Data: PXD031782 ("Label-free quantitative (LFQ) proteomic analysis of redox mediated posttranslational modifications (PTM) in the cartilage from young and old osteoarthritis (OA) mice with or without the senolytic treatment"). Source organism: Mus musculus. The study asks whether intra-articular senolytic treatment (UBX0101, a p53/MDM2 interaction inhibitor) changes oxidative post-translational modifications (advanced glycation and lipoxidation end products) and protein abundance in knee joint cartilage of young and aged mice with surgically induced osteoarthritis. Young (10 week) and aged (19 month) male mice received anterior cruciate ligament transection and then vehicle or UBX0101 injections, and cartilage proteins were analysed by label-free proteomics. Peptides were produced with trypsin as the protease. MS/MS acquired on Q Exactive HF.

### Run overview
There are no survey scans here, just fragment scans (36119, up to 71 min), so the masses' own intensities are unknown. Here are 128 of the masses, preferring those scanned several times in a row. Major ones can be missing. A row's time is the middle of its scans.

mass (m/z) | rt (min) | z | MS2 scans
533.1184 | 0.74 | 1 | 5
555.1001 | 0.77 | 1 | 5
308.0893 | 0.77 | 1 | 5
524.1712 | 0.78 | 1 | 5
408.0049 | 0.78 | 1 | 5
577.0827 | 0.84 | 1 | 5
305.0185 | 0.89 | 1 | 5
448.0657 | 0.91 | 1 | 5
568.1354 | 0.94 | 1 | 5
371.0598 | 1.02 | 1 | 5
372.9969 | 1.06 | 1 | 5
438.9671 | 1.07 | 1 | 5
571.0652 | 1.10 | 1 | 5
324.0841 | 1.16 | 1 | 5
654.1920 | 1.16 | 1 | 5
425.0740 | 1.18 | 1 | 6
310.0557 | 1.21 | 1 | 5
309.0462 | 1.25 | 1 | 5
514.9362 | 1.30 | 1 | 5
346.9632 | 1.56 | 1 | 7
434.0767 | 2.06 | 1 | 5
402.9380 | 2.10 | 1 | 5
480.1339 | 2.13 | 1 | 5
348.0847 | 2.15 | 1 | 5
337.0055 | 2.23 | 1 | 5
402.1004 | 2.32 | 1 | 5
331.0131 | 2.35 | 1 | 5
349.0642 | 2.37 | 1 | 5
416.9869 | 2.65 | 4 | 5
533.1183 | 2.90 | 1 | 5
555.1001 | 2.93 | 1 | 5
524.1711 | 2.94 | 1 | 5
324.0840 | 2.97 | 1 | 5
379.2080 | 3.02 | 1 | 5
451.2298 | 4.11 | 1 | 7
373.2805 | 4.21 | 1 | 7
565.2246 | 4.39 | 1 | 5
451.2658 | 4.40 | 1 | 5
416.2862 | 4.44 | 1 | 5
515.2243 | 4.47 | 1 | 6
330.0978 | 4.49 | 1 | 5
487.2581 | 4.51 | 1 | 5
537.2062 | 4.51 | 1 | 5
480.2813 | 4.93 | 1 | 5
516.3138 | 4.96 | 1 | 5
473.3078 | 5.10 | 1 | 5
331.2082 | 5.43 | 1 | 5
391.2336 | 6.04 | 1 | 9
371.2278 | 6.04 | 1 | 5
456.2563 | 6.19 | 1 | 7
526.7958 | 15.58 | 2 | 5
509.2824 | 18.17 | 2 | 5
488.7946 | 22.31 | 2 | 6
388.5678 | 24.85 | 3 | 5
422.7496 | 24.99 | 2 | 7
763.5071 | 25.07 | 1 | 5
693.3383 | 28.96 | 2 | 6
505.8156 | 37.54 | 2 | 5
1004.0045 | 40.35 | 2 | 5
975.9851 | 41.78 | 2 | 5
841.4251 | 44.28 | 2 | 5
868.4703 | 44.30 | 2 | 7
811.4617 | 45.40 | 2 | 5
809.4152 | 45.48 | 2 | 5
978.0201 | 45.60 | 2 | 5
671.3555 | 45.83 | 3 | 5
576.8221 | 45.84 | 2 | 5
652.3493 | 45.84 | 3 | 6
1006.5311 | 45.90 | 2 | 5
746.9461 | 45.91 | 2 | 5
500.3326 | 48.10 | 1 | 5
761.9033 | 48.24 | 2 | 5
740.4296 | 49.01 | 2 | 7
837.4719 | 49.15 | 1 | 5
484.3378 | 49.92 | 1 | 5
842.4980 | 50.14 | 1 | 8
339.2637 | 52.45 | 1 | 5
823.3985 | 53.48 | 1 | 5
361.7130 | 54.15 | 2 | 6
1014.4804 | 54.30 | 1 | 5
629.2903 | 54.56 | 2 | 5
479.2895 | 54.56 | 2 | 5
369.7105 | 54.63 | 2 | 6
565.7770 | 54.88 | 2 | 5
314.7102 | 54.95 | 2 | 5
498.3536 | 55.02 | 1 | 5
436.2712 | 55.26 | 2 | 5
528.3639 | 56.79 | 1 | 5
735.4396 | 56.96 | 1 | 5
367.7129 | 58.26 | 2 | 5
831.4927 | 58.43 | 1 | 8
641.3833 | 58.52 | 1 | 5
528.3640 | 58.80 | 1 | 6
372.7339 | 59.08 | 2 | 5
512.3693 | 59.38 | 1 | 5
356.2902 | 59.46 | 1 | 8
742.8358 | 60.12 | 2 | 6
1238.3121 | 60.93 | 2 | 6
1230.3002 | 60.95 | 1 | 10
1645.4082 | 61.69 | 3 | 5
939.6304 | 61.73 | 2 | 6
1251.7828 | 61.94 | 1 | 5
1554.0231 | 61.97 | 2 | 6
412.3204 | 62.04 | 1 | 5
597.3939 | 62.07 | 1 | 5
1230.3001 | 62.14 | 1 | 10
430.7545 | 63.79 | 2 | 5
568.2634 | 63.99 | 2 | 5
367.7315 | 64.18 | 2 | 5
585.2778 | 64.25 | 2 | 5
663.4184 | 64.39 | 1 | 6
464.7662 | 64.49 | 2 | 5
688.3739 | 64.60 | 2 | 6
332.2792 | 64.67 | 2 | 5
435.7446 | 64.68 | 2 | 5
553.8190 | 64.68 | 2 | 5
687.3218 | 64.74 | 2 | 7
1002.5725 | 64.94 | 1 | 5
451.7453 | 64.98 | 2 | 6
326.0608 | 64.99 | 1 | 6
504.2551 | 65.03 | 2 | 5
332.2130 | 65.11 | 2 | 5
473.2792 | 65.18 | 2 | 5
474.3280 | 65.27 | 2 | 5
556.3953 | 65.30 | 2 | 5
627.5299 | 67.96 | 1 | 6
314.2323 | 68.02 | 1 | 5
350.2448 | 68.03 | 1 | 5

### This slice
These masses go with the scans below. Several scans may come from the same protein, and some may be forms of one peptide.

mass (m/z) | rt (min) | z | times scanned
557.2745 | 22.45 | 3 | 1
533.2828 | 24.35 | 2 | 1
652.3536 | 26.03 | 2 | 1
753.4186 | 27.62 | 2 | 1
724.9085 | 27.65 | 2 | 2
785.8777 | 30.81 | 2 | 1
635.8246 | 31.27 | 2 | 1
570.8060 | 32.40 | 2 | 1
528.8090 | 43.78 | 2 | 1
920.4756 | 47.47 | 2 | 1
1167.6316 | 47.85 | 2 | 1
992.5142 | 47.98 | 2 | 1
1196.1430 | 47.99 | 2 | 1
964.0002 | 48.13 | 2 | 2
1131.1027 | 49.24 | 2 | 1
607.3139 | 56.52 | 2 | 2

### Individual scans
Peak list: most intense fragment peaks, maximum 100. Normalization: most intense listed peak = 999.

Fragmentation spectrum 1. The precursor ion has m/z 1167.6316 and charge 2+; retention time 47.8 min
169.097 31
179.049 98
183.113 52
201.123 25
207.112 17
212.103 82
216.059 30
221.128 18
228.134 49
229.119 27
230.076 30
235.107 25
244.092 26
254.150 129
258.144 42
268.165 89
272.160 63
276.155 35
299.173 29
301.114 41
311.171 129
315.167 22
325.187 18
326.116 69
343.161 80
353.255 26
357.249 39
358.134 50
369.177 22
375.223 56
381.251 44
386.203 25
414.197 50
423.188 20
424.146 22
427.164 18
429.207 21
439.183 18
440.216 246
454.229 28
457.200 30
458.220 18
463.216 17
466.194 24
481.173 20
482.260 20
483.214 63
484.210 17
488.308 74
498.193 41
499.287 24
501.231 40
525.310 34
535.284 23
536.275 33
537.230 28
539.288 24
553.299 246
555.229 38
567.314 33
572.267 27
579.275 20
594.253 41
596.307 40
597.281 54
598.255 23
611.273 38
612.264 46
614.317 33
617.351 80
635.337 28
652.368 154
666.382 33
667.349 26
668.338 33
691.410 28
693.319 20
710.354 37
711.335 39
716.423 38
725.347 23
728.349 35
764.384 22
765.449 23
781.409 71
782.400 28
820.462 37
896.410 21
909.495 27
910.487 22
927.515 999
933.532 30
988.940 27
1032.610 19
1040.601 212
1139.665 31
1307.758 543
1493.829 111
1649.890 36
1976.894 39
Sequence: ISAINDAGVGEPAVIPNVEIVEK (98%)
Source protein: Titin (Ttn, A2ASS6)
Peak labels:
927.52: y(8)
1307.76: y(12)
553.30: internal-PNVEI
440.22: internal-PNVE
1040.60: y(9)
652.37: internal-PNVEIV
254.15: b(3)-H2O
311.17: internal-PNV
1493.83: y(14)
268.17: internal-PAV
212.10: internal-PN
343.16: internal-IND
617.35: y(5)
488.31: y(4)
272.16: b(3)
375.22: y(3)
183.11: b(2)-H2O
358.13: internal-NDAG
414.20: internal-AIND
228.13: internal-IN
381.25: internal-PAVI
258.14: y(2)-H2O
301.11: internal-NDA
596.31: b(6)-H2O
716.42: y(6)
276.16: y(2)
614.32: b(6)
169.10: internal-PA
1139.67: y(10)
230.08: internal-ND
299.17: internal-AIN
229.12: internal-VE
909.50: y(8)-H2O
244.09: internal-DAG
201.12: b(2)
386.20: internal-SAIN
499.29: b(5)
725.35: b(8)-NH3
910.49: y(8)-NH3
482.26: b(5)-NH3
325.19: internal-IPN

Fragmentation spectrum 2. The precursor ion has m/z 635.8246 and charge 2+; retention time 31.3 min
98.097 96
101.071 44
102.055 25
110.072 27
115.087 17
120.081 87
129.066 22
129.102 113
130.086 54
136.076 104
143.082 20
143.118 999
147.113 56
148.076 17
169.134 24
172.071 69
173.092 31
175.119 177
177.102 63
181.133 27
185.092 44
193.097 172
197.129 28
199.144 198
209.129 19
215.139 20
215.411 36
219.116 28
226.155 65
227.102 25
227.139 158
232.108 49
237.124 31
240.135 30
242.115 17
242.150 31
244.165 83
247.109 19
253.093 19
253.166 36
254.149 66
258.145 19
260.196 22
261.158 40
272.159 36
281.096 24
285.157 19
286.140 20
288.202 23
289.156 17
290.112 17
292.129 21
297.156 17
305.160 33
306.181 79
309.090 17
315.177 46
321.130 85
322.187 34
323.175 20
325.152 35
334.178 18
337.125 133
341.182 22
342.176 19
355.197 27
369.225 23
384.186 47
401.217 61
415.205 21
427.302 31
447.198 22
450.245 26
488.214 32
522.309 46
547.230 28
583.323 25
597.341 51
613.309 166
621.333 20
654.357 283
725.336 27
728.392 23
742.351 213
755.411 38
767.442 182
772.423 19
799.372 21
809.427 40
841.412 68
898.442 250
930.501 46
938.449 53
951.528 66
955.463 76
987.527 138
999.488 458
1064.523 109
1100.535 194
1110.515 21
Sequence: unassigned

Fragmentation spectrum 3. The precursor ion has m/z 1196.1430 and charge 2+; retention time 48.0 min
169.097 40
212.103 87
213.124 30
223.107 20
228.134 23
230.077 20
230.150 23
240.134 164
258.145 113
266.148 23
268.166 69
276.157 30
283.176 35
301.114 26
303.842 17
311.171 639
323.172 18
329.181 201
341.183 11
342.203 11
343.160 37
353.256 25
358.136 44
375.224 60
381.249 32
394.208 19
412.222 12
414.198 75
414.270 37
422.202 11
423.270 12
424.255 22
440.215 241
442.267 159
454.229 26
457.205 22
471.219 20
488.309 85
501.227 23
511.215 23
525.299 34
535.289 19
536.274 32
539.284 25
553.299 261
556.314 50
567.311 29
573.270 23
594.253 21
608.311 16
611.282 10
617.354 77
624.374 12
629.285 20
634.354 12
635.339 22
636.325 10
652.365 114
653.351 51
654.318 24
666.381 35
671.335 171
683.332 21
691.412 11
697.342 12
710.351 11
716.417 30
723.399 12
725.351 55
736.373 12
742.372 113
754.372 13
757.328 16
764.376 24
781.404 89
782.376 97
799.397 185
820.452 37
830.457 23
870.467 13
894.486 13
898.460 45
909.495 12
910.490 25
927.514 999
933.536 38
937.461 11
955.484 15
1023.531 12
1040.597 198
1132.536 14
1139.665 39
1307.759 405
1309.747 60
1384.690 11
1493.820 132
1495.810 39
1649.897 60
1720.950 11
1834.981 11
Relative to scan 1, the neutral mass is about 57.02 Da heavier. Recurring here: that scan's y(4), y(5), y(6), y(8), y(9), y(10), y(12) and y(14). Shifted by that mass: scan 1's b(2) to 258.15, b(3) to 329.18, b(5) to 556.31, b(6) to 671.34.
Sequence: (+57.02)-ISAINDAGVGEPAVIPNVEIVEK (75%)
Source protein: Titin (Ttn, A2ASS6), if the peptide is right
Peak labels:
927.51: y(8)
311.17: b(3)-H2O
1307.76: y(12)
553.30: internal-PNVEI
440.22: internal-PNVE
329.18: b(3)
1040.60: y(9)
799.40: b(8)
671.34: b(6)
240.13: b(2)-H2O
442.27: b(4)
1493.82: y(14)
652.37: internal-PNVEIV
742.37: b(7)
258.15: b(2)
782.38: b(8)-NH3
212.10: internal-PN
488.31: y(4)
617.35: y(5)
414.20: internal-AIND
268.17: internal-PAV
375.22: y(3)
1649.90: y(16)
725.35: b(7)-NH3
556.31: b(5)
898.46: b(9)
358.14: internal-NDAG
169.10: internal-PA
1139.67: y(10)
414.27: a(4)
343.16: internal-IND
381.25: internal-PAVI
276.16: y(2)
716.42: y(6)
301.11: internal-NDA
910.49: y(8)-NH3
539.28: b(5)-NH3
228.13: internal-IN
830.46: y(7)
230.15: a(2)
424.26: b(4)-H2O
230.08: internal-ND
955.48: b(10)
870.47: a(9)
909.50: y(8)-H2O
1023.53: y(20)-NH3(2+)
1720.95: y(17)
342.20: internal-VEI

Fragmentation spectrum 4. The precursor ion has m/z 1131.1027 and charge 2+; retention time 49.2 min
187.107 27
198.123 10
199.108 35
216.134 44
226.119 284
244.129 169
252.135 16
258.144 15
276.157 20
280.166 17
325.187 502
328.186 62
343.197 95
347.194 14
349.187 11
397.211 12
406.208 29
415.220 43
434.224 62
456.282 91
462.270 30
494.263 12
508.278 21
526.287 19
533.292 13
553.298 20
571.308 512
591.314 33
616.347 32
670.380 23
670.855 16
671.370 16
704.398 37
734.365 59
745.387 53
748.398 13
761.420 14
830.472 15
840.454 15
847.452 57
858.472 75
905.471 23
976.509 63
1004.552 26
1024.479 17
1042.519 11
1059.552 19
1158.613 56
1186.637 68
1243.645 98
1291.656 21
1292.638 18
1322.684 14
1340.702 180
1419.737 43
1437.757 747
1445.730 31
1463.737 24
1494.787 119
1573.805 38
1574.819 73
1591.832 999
Sequence: (+57.02)-VSVLDVPGPPGPIEISNVSAEK (75%)
Source protein: Titin (Ttn, A2ASS6), if the peptide is right
Peak labels:
1591.83: y(16)
1437.76: y(14)
571.31: b(5)
325.19: b(3)-H2O
226.12: b(2)-H2O
1340.70: y(13)
244.13: b(2)
1494.79: y(15)
1243.65: y(12)
343.20: b(3)
456.28: b(4)
1574.82: y(16)-NH3
1186.64: y(11)
434.22: y(4)
328.19: internal-VLD
734.37: y(7)
847.45: y(8)
216.13: a(2)
1419.74: y(14)-H2O
415.22: internal-SVLD
1573.81: y(16)-H2O
591.31: internal-PPGPIE
462.27: internal-PPGPI
406.21: internal-PGPPG
187.11: internal-SV
670.38: b(6)
553.30: b(5)-H2O
276.16: y(2)
252.14: internal-PGP
670.86: y(13)(2+)
258.14: y(2)-H2O
1322.68: y(13)-H2O
347.19: y(3)
533.29: y(5)
494.26: internal-PGPIE
397.21: internal-GPIE
349.19: internal-PGPP

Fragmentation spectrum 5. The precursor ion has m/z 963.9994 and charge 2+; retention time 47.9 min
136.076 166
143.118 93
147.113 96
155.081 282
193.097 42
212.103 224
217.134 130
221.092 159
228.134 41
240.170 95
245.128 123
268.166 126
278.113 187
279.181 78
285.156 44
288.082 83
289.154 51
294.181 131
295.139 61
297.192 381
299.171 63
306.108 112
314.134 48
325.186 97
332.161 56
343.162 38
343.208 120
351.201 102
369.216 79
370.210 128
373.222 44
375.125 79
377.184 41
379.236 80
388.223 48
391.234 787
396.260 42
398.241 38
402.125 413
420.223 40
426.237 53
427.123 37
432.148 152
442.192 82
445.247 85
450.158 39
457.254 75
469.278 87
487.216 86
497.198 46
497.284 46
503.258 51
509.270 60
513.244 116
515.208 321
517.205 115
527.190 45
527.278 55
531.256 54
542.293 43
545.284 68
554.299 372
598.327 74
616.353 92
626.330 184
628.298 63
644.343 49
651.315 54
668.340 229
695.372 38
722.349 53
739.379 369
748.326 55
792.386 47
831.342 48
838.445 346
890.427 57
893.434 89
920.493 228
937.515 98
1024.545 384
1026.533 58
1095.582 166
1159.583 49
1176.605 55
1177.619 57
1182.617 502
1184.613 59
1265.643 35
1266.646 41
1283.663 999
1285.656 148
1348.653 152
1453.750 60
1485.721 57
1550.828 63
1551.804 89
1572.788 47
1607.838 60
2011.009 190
Sequence: YGVGPGITSASVVANYPFK (99%)
Source protein: Titin (Ttn, A2ASS6)
Peak labels:
1283.66: y(12)
391.23: y(3)
1182.62: y(11)
1024.55: y(9)
554.30: y(4)
739.38: y(6)
838.45: y(7)
155.08: internal-GP
668.34: y(5)
920.49: y(8)-NH3
212.10: internal-GPG
278.11: internal-NY
626.33: b(7)-H2O
136.08: imm Y
1095.58: y(10)
221.09: b(2)
294.18: y(2)
217.13: internal-PF-CO
268.17: internal-PGI
245.13: internal-PF
513.24: b(6)-H2O
937.52: y(8)
325.19: internal-GPGI
147.11: y(1)
369.22: internal-PGIT
1550.83: y(15)
1607.84: y(16)
527.28: internal-PGITSA
651.32: y(5)-NH3
531.26: b(6)
722.35: y(6)-NH3
503.26: a(6)
644.34: b(7)
373.22: y(3)-H2O
285.16: internal-VAN
193.10: a(2)
377.18: b(4)
1266.65: y(12)-NH3
1265.64: y(12)-H2O

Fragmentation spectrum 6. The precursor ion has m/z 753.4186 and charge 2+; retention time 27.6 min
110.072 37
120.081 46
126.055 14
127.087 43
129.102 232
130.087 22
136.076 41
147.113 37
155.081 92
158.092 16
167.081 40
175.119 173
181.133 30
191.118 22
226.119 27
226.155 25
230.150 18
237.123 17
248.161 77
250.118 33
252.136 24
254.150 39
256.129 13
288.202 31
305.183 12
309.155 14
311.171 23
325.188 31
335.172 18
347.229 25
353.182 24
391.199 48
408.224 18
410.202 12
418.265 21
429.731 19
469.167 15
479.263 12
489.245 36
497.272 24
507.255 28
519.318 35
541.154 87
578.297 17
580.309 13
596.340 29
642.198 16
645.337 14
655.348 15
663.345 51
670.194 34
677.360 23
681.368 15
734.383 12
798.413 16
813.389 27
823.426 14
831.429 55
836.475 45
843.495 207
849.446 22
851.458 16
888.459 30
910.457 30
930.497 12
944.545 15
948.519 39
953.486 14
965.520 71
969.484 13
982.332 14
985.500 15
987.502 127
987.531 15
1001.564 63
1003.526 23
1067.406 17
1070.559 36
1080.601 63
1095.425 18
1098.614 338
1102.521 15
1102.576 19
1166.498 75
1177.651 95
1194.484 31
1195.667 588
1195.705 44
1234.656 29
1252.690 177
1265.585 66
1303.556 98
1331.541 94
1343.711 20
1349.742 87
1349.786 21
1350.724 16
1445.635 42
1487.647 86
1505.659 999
Sequence: (+57.02)-VPGPPGTPQVTAVTK (85%)
Source protein: Titin (Ttn, A2ASS6)
Peak labels:
1195.67: y(12)
1098.61: y(11)
129.10: a(1)
843.50: y(8)
1252.69: y(13)
1177.65: y(12)-H2O
155.08: internal-PG
1349.74: y(14)
248.16: y(2)
1001.56: y(10)
1080.60: y(11)-H2O
663.35: b(7)
127.09: internal-PG-CO
254.15: b(2)
147.11: y(1)
1070.56: b(11)-H2O
519.32: y(5)
325.19: internal-PQV
888.46: b(9)
596.34: internal-PQVTAV
507.26: internal-PGPPGT
226.12: internal-PQ
347.23: y(3)
226.16: a(2)
497.27: internal-PQVTA
353.18: internal-PPGT
252.14: internal-PGP
311.17: b(3)
130.09: y(1)-NH3
418.27: y(4)
408.22: b(4)
230.15: y(2)-H2O
578.30: internal-PPGTPQ
944.55: y(9)
987.53: b(10)
645.34: b(7)-H2O
309.16: internal-GPPG
256.13: internal-PGT
580.31: internal-PGTPQV

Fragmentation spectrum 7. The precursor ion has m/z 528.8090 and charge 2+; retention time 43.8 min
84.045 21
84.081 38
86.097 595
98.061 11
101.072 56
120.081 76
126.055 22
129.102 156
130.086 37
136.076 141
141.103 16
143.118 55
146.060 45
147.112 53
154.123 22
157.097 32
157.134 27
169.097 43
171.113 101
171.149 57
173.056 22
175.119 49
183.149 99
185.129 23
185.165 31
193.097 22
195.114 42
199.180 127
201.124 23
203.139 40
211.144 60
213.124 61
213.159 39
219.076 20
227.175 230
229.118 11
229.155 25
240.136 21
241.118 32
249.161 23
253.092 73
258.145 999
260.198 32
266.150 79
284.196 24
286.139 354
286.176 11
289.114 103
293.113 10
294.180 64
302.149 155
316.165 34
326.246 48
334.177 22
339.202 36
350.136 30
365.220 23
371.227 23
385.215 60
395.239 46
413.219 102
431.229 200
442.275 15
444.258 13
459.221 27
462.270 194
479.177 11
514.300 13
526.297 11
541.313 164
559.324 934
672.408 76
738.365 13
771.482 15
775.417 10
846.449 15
Sequence: (+57.02)-DLVIPPAFK (90%)
Source protein: Titin (Ttn, A2ASS6)
Peak labels:
258.15: a(2)
559.32: y(5)
86.10: imm L/I
286.14: b(2)
462.27: y(4)
129.10: y(1)-H2O
413.22: internal-PPAF
183.15: internal-IP-CO
266.15: internal-PPA
672.41: y(6)
120.08: imm F
294.18: y(2)
211.14: internal-IP
385.22: b(3)
147.11: y(1)
326.25: internal-LVI
169.10: internal-PA
195.11: internal-PP
213.16: internal-LV
84.08: imm K-NH3
130.09: y(1)-NH3
316.17: internal-PAF
185.17: internal-LV-CO
365.22: y(3)
173.06: b(1)
141.10: internal-PA-CO
771.48: y(7)
444.26: y(4)-H2O

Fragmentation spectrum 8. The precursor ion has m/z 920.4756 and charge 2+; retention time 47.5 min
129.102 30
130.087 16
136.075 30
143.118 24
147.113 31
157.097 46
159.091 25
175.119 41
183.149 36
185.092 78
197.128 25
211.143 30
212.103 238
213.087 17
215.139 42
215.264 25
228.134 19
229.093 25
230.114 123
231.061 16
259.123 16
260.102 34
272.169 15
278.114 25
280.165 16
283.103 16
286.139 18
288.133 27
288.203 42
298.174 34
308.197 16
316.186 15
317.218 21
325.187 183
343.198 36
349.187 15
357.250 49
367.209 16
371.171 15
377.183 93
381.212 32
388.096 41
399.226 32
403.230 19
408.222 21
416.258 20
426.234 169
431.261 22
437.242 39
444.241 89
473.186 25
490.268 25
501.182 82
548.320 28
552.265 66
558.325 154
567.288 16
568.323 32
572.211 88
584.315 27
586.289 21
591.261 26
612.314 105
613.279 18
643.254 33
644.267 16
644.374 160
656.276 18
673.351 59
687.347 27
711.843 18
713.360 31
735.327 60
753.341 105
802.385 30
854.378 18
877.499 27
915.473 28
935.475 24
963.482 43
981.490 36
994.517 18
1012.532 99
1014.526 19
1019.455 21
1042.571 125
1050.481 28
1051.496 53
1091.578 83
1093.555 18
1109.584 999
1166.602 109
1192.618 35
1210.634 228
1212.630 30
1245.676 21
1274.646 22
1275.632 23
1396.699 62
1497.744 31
Sequence: (+57.02)-ATLTWTPPLEDGGSPIK (70%)
Source protein: Titin (Ttn, A2ASS6), if the peptide is right
Peak labels:
1109.58: y(11)
212.10: b(2)-H2O
1210.63: y(12)
325.19: b(3)-H2O
426.23: b(4)-H2O
558.33: y(6)
230.11: b(2)
612.31: b(5)-H2O
1012.53: y(10)
444.24: b(4)
1091.58: y(11)-H2O
185.09: internal-SP
552.27: internal-PPLED
673.35: y(7)
357.25: y(3)
157.10: internal-SP-CO
215.14: internal-TL
437.24: internal-PPLE
343.20: b(3)
183.15: internal-PL-CO
1192.62: y(12)-H2O
298.17: internal-SPI
713.36: b(6)-H2O
147.11: y(1)
211.14: internal-PL
129.10: y(1)-H2O
915.47: y(9)
288.13: internal-TW
159.09: imm W
197.13: internal-TL-H2O
994.52: y(10)-H2O
130.09: y(1)-NH3
280.17: internal-SPI-H2O
308.20: internal-PPL
316.19: internal-TLT

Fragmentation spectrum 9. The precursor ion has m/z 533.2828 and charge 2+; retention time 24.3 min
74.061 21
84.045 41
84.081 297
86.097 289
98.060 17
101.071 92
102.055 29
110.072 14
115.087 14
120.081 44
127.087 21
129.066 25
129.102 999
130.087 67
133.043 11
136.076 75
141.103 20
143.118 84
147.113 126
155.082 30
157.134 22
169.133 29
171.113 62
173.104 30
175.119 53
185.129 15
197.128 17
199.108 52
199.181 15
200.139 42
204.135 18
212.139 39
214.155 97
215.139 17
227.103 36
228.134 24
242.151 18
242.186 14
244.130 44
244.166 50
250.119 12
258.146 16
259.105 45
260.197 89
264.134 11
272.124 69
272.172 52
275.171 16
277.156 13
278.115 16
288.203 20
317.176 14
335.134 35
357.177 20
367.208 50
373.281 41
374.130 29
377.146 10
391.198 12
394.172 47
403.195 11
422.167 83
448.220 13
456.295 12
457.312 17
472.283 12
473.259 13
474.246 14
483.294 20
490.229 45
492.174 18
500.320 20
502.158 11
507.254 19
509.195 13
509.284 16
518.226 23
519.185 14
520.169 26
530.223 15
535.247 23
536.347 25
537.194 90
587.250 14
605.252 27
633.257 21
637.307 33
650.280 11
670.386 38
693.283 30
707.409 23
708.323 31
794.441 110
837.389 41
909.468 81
Sequence: (+57.02)-VDSGNYILK (90%)
Source protein: Titin (Ttn, A2ASS6)
Peak labels:
129.10: a(1)
84.08: imm K-NH3
86.10: imm L/I
147.11: y(1)
794.44: y(7)
260.20: y(2)
422.17: internal-SGNY
909.47: y(8)
136.08: imm Y
272.12: b(2)
130.09: y(1)-NH3
259.11: internal-SGN
244.13: a(2)
373.28: y(3)
335.13: internal-GNY
693.28: b(6)
374.13: internal-DSGN
536.35: y(4)
707.41: y(6)
278.12: internal-NY
530.22: b(5)
242.19: y(2)-H2O
277.16: internal-YI
448.22: internal-GNYI
391.20: internal-NYI
250.12: internal-NY-CO

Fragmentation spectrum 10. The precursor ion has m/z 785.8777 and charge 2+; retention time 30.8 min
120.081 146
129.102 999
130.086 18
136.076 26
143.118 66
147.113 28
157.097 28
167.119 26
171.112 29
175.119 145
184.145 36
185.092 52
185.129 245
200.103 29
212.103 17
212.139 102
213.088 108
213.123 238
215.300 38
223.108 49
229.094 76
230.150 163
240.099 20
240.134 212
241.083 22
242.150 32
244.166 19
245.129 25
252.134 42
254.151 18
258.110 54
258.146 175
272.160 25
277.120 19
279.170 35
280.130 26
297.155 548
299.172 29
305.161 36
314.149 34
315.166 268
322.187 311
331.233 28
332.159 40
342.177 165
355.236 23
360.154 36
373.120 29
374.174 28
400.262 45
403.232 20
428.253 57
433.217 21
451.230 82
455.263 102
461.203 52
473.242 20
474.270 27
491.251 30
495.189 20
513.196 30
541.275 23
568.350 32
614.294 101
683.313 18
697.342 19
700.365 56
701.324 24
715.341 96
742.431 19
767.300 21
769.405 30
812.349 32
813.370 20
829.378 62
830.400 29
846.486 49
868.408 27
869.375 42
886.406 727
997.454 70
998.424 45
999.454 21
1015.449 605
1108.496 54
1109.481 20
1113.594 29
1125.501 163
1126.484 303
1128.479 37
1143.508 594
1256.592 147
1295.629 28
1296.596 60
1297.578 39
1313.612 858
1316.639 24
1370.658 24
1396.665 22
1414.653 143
Sequence: (+57.02)-VTGLQEGNTYEFR (85%)
Source protein: Titin (Ttn, A2ASS6)
Peak labels:
129.10: a(1)
1313.61: y(11)
886.41: y(7)
1015.45: y(8)
1143.51: y(9)
297.16: b(3)-H2O
322.19: y(2)
1126.48: y(9)-NH3
315.17: b(3)
240.13: b(2)-H2O
258.15: b(2)
1125.50: y(9)-H2O
230.15: a(2)
1256.59: y(10)
120.08: imm F
175.12: y(1)
1414.65: y(12)
614.29: y(4)
715.34: y(5)
451.23: y(3)
143.12: internal-GL-CO
829.38: y(6)
1296.60: y(11)-NH3
428.25: b(4)
258.11: internal-QE
998.42: y(8)-NH3
869.38: y(7)-NH3
305.16: y(2)-NH3
242.15: internal-LQ
171.11: internal-GL
299.17: internal-GLQ
157.10: b(1)
136.08: imm Y
272.16: internal-TGL
433.22: y(3)-H2O
240.10: internal-QE-H2O
277.12: internal-EF
254.15: internal-TGL-H2O

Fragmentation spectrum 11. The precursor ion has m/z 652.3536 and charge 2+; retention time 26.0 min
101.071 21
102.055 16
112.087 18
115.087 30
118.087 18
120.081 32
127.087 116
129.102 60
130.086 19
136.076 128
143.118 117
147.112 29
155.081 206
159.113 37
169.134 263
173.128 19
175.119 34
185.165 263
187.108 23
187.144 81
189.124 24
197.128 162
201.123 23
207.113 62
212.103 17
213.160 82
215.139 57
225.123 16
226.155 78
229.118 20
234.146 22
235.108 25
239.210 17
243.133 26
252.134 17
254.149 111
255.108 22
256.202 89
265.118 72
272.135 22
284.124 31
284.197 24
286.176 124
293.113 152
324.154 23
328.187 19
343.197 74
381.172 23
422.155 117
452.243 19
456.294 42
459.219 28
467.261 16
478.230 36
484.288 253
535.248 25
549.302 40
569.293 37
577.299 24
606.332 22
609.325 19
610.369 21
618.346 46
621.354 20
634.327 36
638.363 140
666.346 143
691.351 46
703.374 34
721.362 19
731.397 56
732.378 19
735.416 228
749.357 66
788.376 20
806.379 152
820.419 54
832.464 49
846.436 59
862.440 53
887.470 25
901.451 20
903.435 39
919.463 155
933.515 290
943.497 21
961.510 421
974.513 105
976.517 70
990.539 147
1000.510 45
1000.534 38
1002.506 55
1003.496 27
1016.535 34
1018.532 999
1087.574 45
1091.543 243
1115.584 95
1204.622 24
Sequence: VLDRPGPPEGPVA (99%)
Source protein: Titin (Ttn, A2ASS6)
Peak labels:
1018.53: b(10)
961.51: b(9)
933.52: a(9)
169.13: internal-PV-CO
185.17: a(2)
484.29: b(4)
1091.54: y(11)
735.42: b(7)
155.08: internal-PG
197.13: internal-PV
990.54: a(10)
666.35: y(7)
638.36: b(6)
286.18: y(3)
127.09: internal-PG-CO
254.15: internal-GPV
1115.58: b(11)
213.16: b(2)
343.20: y(4)
976.52: y(10)
820.42: y(9)
832.46: b(8)
456.29: a(4)
569.29: y(6)
478.23: internal-PGPPE
284.12: internal-PEG
535.25: internal-PGPPEG
189.12: y(2)
577.30: internal-PPEGPV
1204.62: y(12)
324.15: internal-PPE
201.12: internal-LD-CO
272.14: internal-DR
943.50: b(9)-H2O
610.37: a(6)
229.12: internal-LD
328.19: b(3)
112.09: imm R-NH3
252.13: internal-PGP
102.06: imm E
467.26: b(4)-NH3

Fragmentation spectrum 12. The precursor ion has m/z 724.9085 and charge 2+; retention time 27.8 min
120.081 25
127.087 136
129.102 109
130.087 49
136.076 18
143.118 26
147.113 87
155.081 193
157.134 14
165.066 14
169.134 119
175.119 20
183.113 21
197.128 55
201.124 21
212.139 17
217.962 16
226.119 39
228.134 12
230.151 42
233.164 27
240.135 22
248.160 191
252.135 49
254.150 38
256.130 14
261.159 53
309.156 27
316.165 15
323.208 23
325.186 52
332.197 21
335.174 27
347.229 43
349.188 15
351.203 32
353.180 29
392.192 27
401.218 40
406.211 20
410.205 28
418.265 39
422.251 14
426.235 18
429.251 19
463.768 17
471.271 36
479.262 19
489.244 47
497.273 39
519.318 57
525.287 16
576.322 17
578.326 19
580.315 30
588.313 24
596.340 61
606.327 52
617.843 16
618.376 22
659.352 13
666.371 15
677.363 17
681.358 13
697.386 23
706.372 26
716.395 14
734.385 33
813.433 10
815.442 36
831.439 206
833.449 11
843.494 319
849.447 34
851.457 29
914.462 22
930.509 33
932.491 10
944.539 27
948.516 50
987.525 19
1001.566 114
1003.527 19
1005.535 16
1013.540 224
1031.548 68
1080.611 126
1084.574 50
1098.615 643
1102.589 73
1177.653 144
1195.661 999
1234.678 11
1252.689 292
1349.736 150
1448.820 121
Against scan 6, this peptide measures about 57.02 Da lighter. The peaks in common include scan 6's y(5), y(8), y(9), y(10), y(11), y(12), y(13) and y(14). Shifted by that mass: scan 6's b(2) to 197.13, b(3) to 254.15, b(4) to 351.20, b(7) to 606.33, b(9) to 831.44.
Sequence: VPGPPGTPQVTAVTK (99%)
Source protein: Titin (Ttn, A2ASS6)
Peak labels:
1195.66: y(12)
1098.62: y(11)
843.49: y(8)
1252.69: y(13)
1013.54: b(11)-H2O
831.44: b(9)
155.08: internal-PG
248.16: y(2)
1349.74: y(14)
1177.65: y(12)-H2O
127.09: internal-PG-CO
1080.61: y(11)-H2O
1448.82: precursor
169.13: a(2)
1001.57: y(10)
129.10: y(1)-H2O
147.11: y(1)
1102.59: b(12)
1031.55: b(11)
596.34: internal-PQVTAV
519.32: y(5)
197.13: b(2)
325.19: internal-PQV
606.33: b(7)
1084.57: b(12)-H2O
252.14: internal-PGP
130.09: y(1)-NH3
347.23: y(3)
230.15: y(2)-H2O
418.27: y(4)
497.27: internal-PQVTA
226.12: internal-PQ
254.15: b(3)
930.51: b(10)
351.20: b(4)
353.18: internal-PPGT
944.54: y(9)
309.16: internal-GPPG
588.31: b(7)-H2O
323.21: a(4)
618.38: y(6)
201.12: internal-VT
183.11: internal-VT-H2O
406.21: internal-PGPPG
578.33: a(7)
426.24: internal-TPQV
463.77: y(9)-H2O(2+)
617.84: y(13)-H2O(2+)
666.37: y(14)-H2O(2+)
349.19: internal-PGPP
256.13: internal-PGT
422.25: y(8)(2+)
716.40: precursor-NH3(2+)
228.13: internal-QV
1234.68: y(13)-H2O
813.43: b(9)-H2O

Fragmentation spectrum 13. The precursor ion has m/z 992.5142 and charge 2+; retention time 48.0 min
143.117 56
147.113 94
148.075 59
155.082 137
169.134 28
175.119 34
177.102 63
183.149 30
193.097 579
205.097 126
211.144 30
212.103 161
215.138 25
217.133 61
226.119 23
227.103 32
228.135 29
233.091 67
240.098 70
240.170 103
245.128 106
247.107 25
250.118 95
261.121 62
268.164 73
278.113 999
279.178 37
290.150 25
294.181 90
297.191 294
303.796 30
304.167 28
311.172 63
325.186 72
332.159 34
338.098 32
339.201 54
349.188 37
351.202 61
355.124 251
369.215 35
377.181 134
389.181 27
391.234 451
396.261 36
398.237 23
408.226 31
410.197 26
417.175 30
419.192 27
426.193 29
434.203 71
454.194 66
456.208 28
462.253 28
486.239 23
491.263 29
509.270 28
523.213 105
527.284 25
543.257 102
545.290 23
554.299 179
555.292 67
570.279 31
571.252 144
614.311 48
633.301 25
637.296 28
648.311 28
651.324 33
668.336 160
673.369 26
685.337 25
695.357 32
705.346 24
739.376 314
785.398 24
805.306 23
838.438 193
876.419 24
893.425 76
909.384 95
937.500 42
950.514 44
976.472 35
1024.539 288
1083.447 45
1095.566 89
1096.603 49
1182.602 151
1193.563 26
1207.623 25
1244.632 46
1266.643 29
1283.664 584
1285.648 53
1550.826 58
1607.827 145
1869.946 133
Against scan 5, the neutral mass is about 57.03 Da heavier. Recurring here: that scan's y(7), y(8), y(9), y(10), y(11), y(12), y(15) and y(16). Shifted by that mass: that scan's b(2) to 278.11, b(4) to 434.20.
Sequence: (+57.02)-YGVGPGITSASVVANYPFK (70%)
Source protein: Titin (Ttn, A2ASS6), if the peptide is right
Peak labels:
278.11: b(2)
1283.66: y(12)
193.10: a(1)
391.23: y(3)
739.38: y(6)
1024.54: y(9)
838.44: y(7)
554.30: y(4)
212.10: internal-GPG
668.34: y(5)
1182.60: y(11)
1607.83: y(16)
155.08: internal-GP
377.18: b(3)
245.13: internal-PF
250.12: a(2)
147.11: y(1)
294.18: y(2)
1095.57: y(10)
268.16: internal-PGI
325.19: internal-GPGI
434.20: b(4)
311.17: internal-GVGP
261.12: internal-YP
217.13: internal-PF-CO
1550.83: y(15)
937.50: y(8)
349.19: a(3)
369.22: internal-PGIT
651.32: y(5)-NH3
1266.64: y(12)-NH3
215.14: internal-IT
527.28: internal-PGITSA

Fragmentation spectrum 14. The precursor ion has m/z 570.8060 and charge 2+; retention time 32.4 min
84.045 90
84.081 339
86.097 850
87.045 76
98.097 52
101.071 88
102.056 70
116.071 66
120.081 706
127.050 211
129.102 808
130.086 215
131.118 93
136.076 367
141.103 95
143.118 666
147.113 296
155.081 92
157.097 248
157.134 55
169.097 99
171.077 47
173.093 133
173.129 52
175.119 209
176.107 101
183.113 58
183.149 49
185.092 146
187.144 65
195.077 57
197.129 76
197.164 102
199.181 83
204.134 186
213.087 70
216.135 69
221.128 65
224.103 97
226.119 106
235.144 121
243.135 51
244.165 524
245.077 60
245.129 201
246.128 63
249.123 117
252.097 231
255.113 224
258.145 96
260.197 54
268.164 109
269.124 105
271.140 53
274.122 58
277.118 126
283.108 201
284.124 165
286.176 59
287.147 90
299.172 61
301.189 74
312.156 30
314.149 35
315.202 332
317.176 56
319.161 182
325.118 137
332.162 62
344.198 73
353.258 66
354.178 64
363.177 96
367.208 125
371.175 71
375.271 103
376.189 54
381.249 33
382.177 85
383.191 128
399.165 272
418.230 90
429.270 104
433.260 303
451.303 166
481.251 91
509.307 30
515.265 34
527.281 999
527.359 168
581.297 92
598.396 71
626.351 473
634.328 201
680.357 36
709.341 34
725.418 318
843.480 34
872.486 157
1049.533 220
Sequence: (+57.02)-NPFVVPDAPK (40%)
Source protein: Titin (Ttn, A2ASS6), if the peptide is right
Peak labels:
527.28: y(5)
129.10: y(1)-H2O
120.08: imm F
244.17: y(2)
626.35: y(6)
84.08: imm K-NH3
315.20: y(3)
725.42: y(7)
147.11: y(1)
399.17: b(3)-NH3
252.10: b(2)-NH3
130.09: y(1)-NH3
284.12: internal-PDA
872.49: y(8)
383.19: internal-VPDA
269.12: b(2)
344.20: internal-PFV
515.27: b(4)
312.16: internal-VPD

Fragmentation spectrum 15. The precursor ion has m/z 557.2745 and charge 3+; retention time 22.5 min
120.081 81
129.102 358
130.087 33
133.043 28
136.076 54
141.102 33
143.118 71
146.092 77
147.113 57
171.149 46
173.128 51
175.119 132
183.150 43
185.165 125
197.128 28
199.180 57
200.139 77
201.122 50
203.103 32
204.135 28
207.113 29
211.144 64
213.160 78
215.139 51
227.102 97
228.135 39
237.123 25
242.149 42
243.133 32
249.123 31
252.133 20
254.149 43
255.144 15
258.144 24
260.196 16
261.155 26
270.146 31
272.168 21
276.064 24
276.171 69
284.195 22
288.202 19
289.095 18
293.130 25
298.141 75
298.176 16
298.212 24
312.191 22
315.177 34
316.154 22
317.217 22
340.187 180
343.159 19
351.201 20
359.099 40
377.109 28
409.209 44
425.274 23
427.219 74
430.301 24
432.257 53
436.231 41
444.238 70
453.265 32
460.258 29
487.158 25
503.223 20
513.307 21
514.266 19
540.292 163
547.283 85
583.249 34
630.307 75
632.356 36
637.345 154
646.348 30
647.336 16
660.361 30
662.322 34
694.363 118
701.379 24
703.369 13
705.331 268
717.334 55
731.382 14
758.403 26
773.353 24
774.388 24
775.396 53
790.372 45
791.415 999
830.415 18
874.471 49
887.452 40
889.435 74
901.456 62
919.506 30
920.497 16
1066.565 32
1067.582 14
Sequence: (+57.02)-AC(+57.02)DTVFKPGPPGNPR (85%)
Source protein: Titin (Ttn, A2ASS6)
Peak labels:
791.42: y(8)
540.29: y(5)
637.35: y(6)
175.12: y(1)
694.36: y(7)
120.08: imm F
359.10: internal-C(+57.02)DT-H2O
1066.57: y(10)
919.51: y(9)
460.26: y(9)(2+)
377.11: internal-C(+57.02)DT
133.04: imm C(cam)
487.16: b(4)-H2O
774.39: y(8)-NH3
272.17: y(2)
252.13: internal-PGP
289.10: b(2)
255.14: y(2)-NH3

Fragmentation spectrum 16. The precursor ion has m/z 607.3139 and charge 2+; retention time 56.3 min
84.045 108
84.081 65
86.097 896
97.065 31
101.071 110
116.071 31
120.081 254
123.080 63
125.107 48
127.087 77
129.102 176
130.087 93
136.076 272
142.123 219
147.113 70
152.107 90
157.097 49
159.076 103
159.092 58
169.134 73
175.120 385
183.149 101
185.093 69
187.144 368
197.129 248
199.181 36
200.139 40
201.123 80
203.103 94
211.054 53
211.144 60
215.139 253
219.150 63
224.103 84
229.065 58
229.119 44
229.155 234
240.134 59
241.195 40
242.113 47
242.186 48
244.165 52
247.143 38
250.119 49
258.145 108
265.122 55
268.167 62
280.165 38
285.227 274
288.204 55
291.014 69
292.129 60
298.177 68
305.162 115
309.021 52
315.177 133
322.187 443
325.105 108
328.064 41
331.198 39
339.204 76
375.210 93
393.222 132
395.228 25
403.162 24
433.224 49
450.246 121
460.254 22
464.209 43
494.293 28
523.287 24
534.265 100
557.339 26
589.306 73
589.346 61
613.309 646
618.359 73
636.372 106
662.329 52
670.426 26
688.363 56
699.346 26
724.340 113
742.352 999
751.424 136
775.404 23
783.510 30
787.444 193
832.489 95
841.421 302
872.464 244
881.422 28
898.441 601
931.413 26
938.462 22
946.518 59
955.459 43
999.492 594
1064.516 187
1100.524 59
Sequence: LTTGVEYQFR (99%)
Source protein: Titin (Ttn, A2ASS6)
Peak labels:
742.35: y(5)
86.10: imm L/I
613.31: y(4)
898.44: y(7)
999.49: y(8)
322.19: y(2)
175.12: y(1)
187.14: a(2)
841.42: y(6)
136.08: imm Y
120.08: imm F
215.14: b(2)
197.13: b(2)-H2O
129.10: internal-GV-CO
450.25: y(3)
305.16: y(2)-NH3
724.34: y(5)-H2O
101.07: imm Q
84.05: imm E-H2O
258.15: internal-TGV
159.08: internal-TG
203.10: internal-TT
201.12: internal-VE-CO
185.09: internal-TT-H2O
298.18: b(3)-H2O
292.13: internal-YQ
240.13: internal-TGV-H2O
157.10: internal-GV
433.22: y(3)-NH3
229.12: internal-VE
881.42: y(7)-NH3

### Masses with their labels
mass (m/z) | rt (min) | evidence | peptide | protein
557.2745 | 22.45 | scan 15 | (+57.02)-AC(+57.02)DTVFKPGPPGNPR | Ttn
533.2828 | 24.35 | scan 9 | (+57.02)-VDSGNYILK | Ttn
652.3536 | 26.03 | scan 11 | VLDRPGPPEGPVA | Ttn
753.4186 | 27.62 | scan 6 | (+57.02)-VPGPPGTPQVTAVTK | Ttn
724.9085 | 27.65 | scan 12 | VPGPPGTPQVTAVTK | Ttn
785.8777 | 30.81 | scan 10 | (+57.02)-VTGLQEGNTYEFR | Ttn
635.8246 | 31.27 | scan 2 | unassigned | -
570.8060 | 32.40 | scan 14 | (+57.02)-NPFVVPDAPK (only a guess) | Ttn, if the peptide is right
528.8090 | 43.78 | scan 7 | (+57.02)-DLVIPPAFK | Ttn
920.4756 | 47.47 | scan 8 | (+57.02)-ATLTWTPPLEDGGSPIK (uncertain) | Ttn, if the peptide is right
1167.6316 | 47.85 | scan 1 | ISAINDAGVGEPAVIPNVEIVEK | Ttn
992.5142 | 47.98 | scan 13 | (+57.02)-YGVGPGITSASVVANYPFK (uncertain) | Ttn, if the peptide is right
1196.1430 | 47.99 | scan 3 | (+57.02)-ISAINDAGVGEPAVIPNVEIVEK (uncertain) | Ttn, if the peptide is right
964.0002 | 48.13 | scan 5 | YGVGPGITSASVVANYPFK | Ttn
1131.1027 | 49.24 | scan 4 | (+57.02)-VSVLDVPGPPGPIEISNVSAEK (uncertain) | Ttn, if the peptide is right
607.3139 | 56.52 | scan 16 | LTTGVEYQFR | Ttn

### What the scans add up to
- Scans 1, 5, 6, 7, 9, 10, 11, 12, 15 and 16: 9 peptides of Titin (Ttn, A2ASS6). These scans cover residues 22422-22434, 22537-22559, 23012-23021, 23028-23061, 23538-23552, 23932-23940, 24398-24406 and 24422-24434 of its 35213 residues. Scans 3, 4, 8, 13 and 14 may belong here too.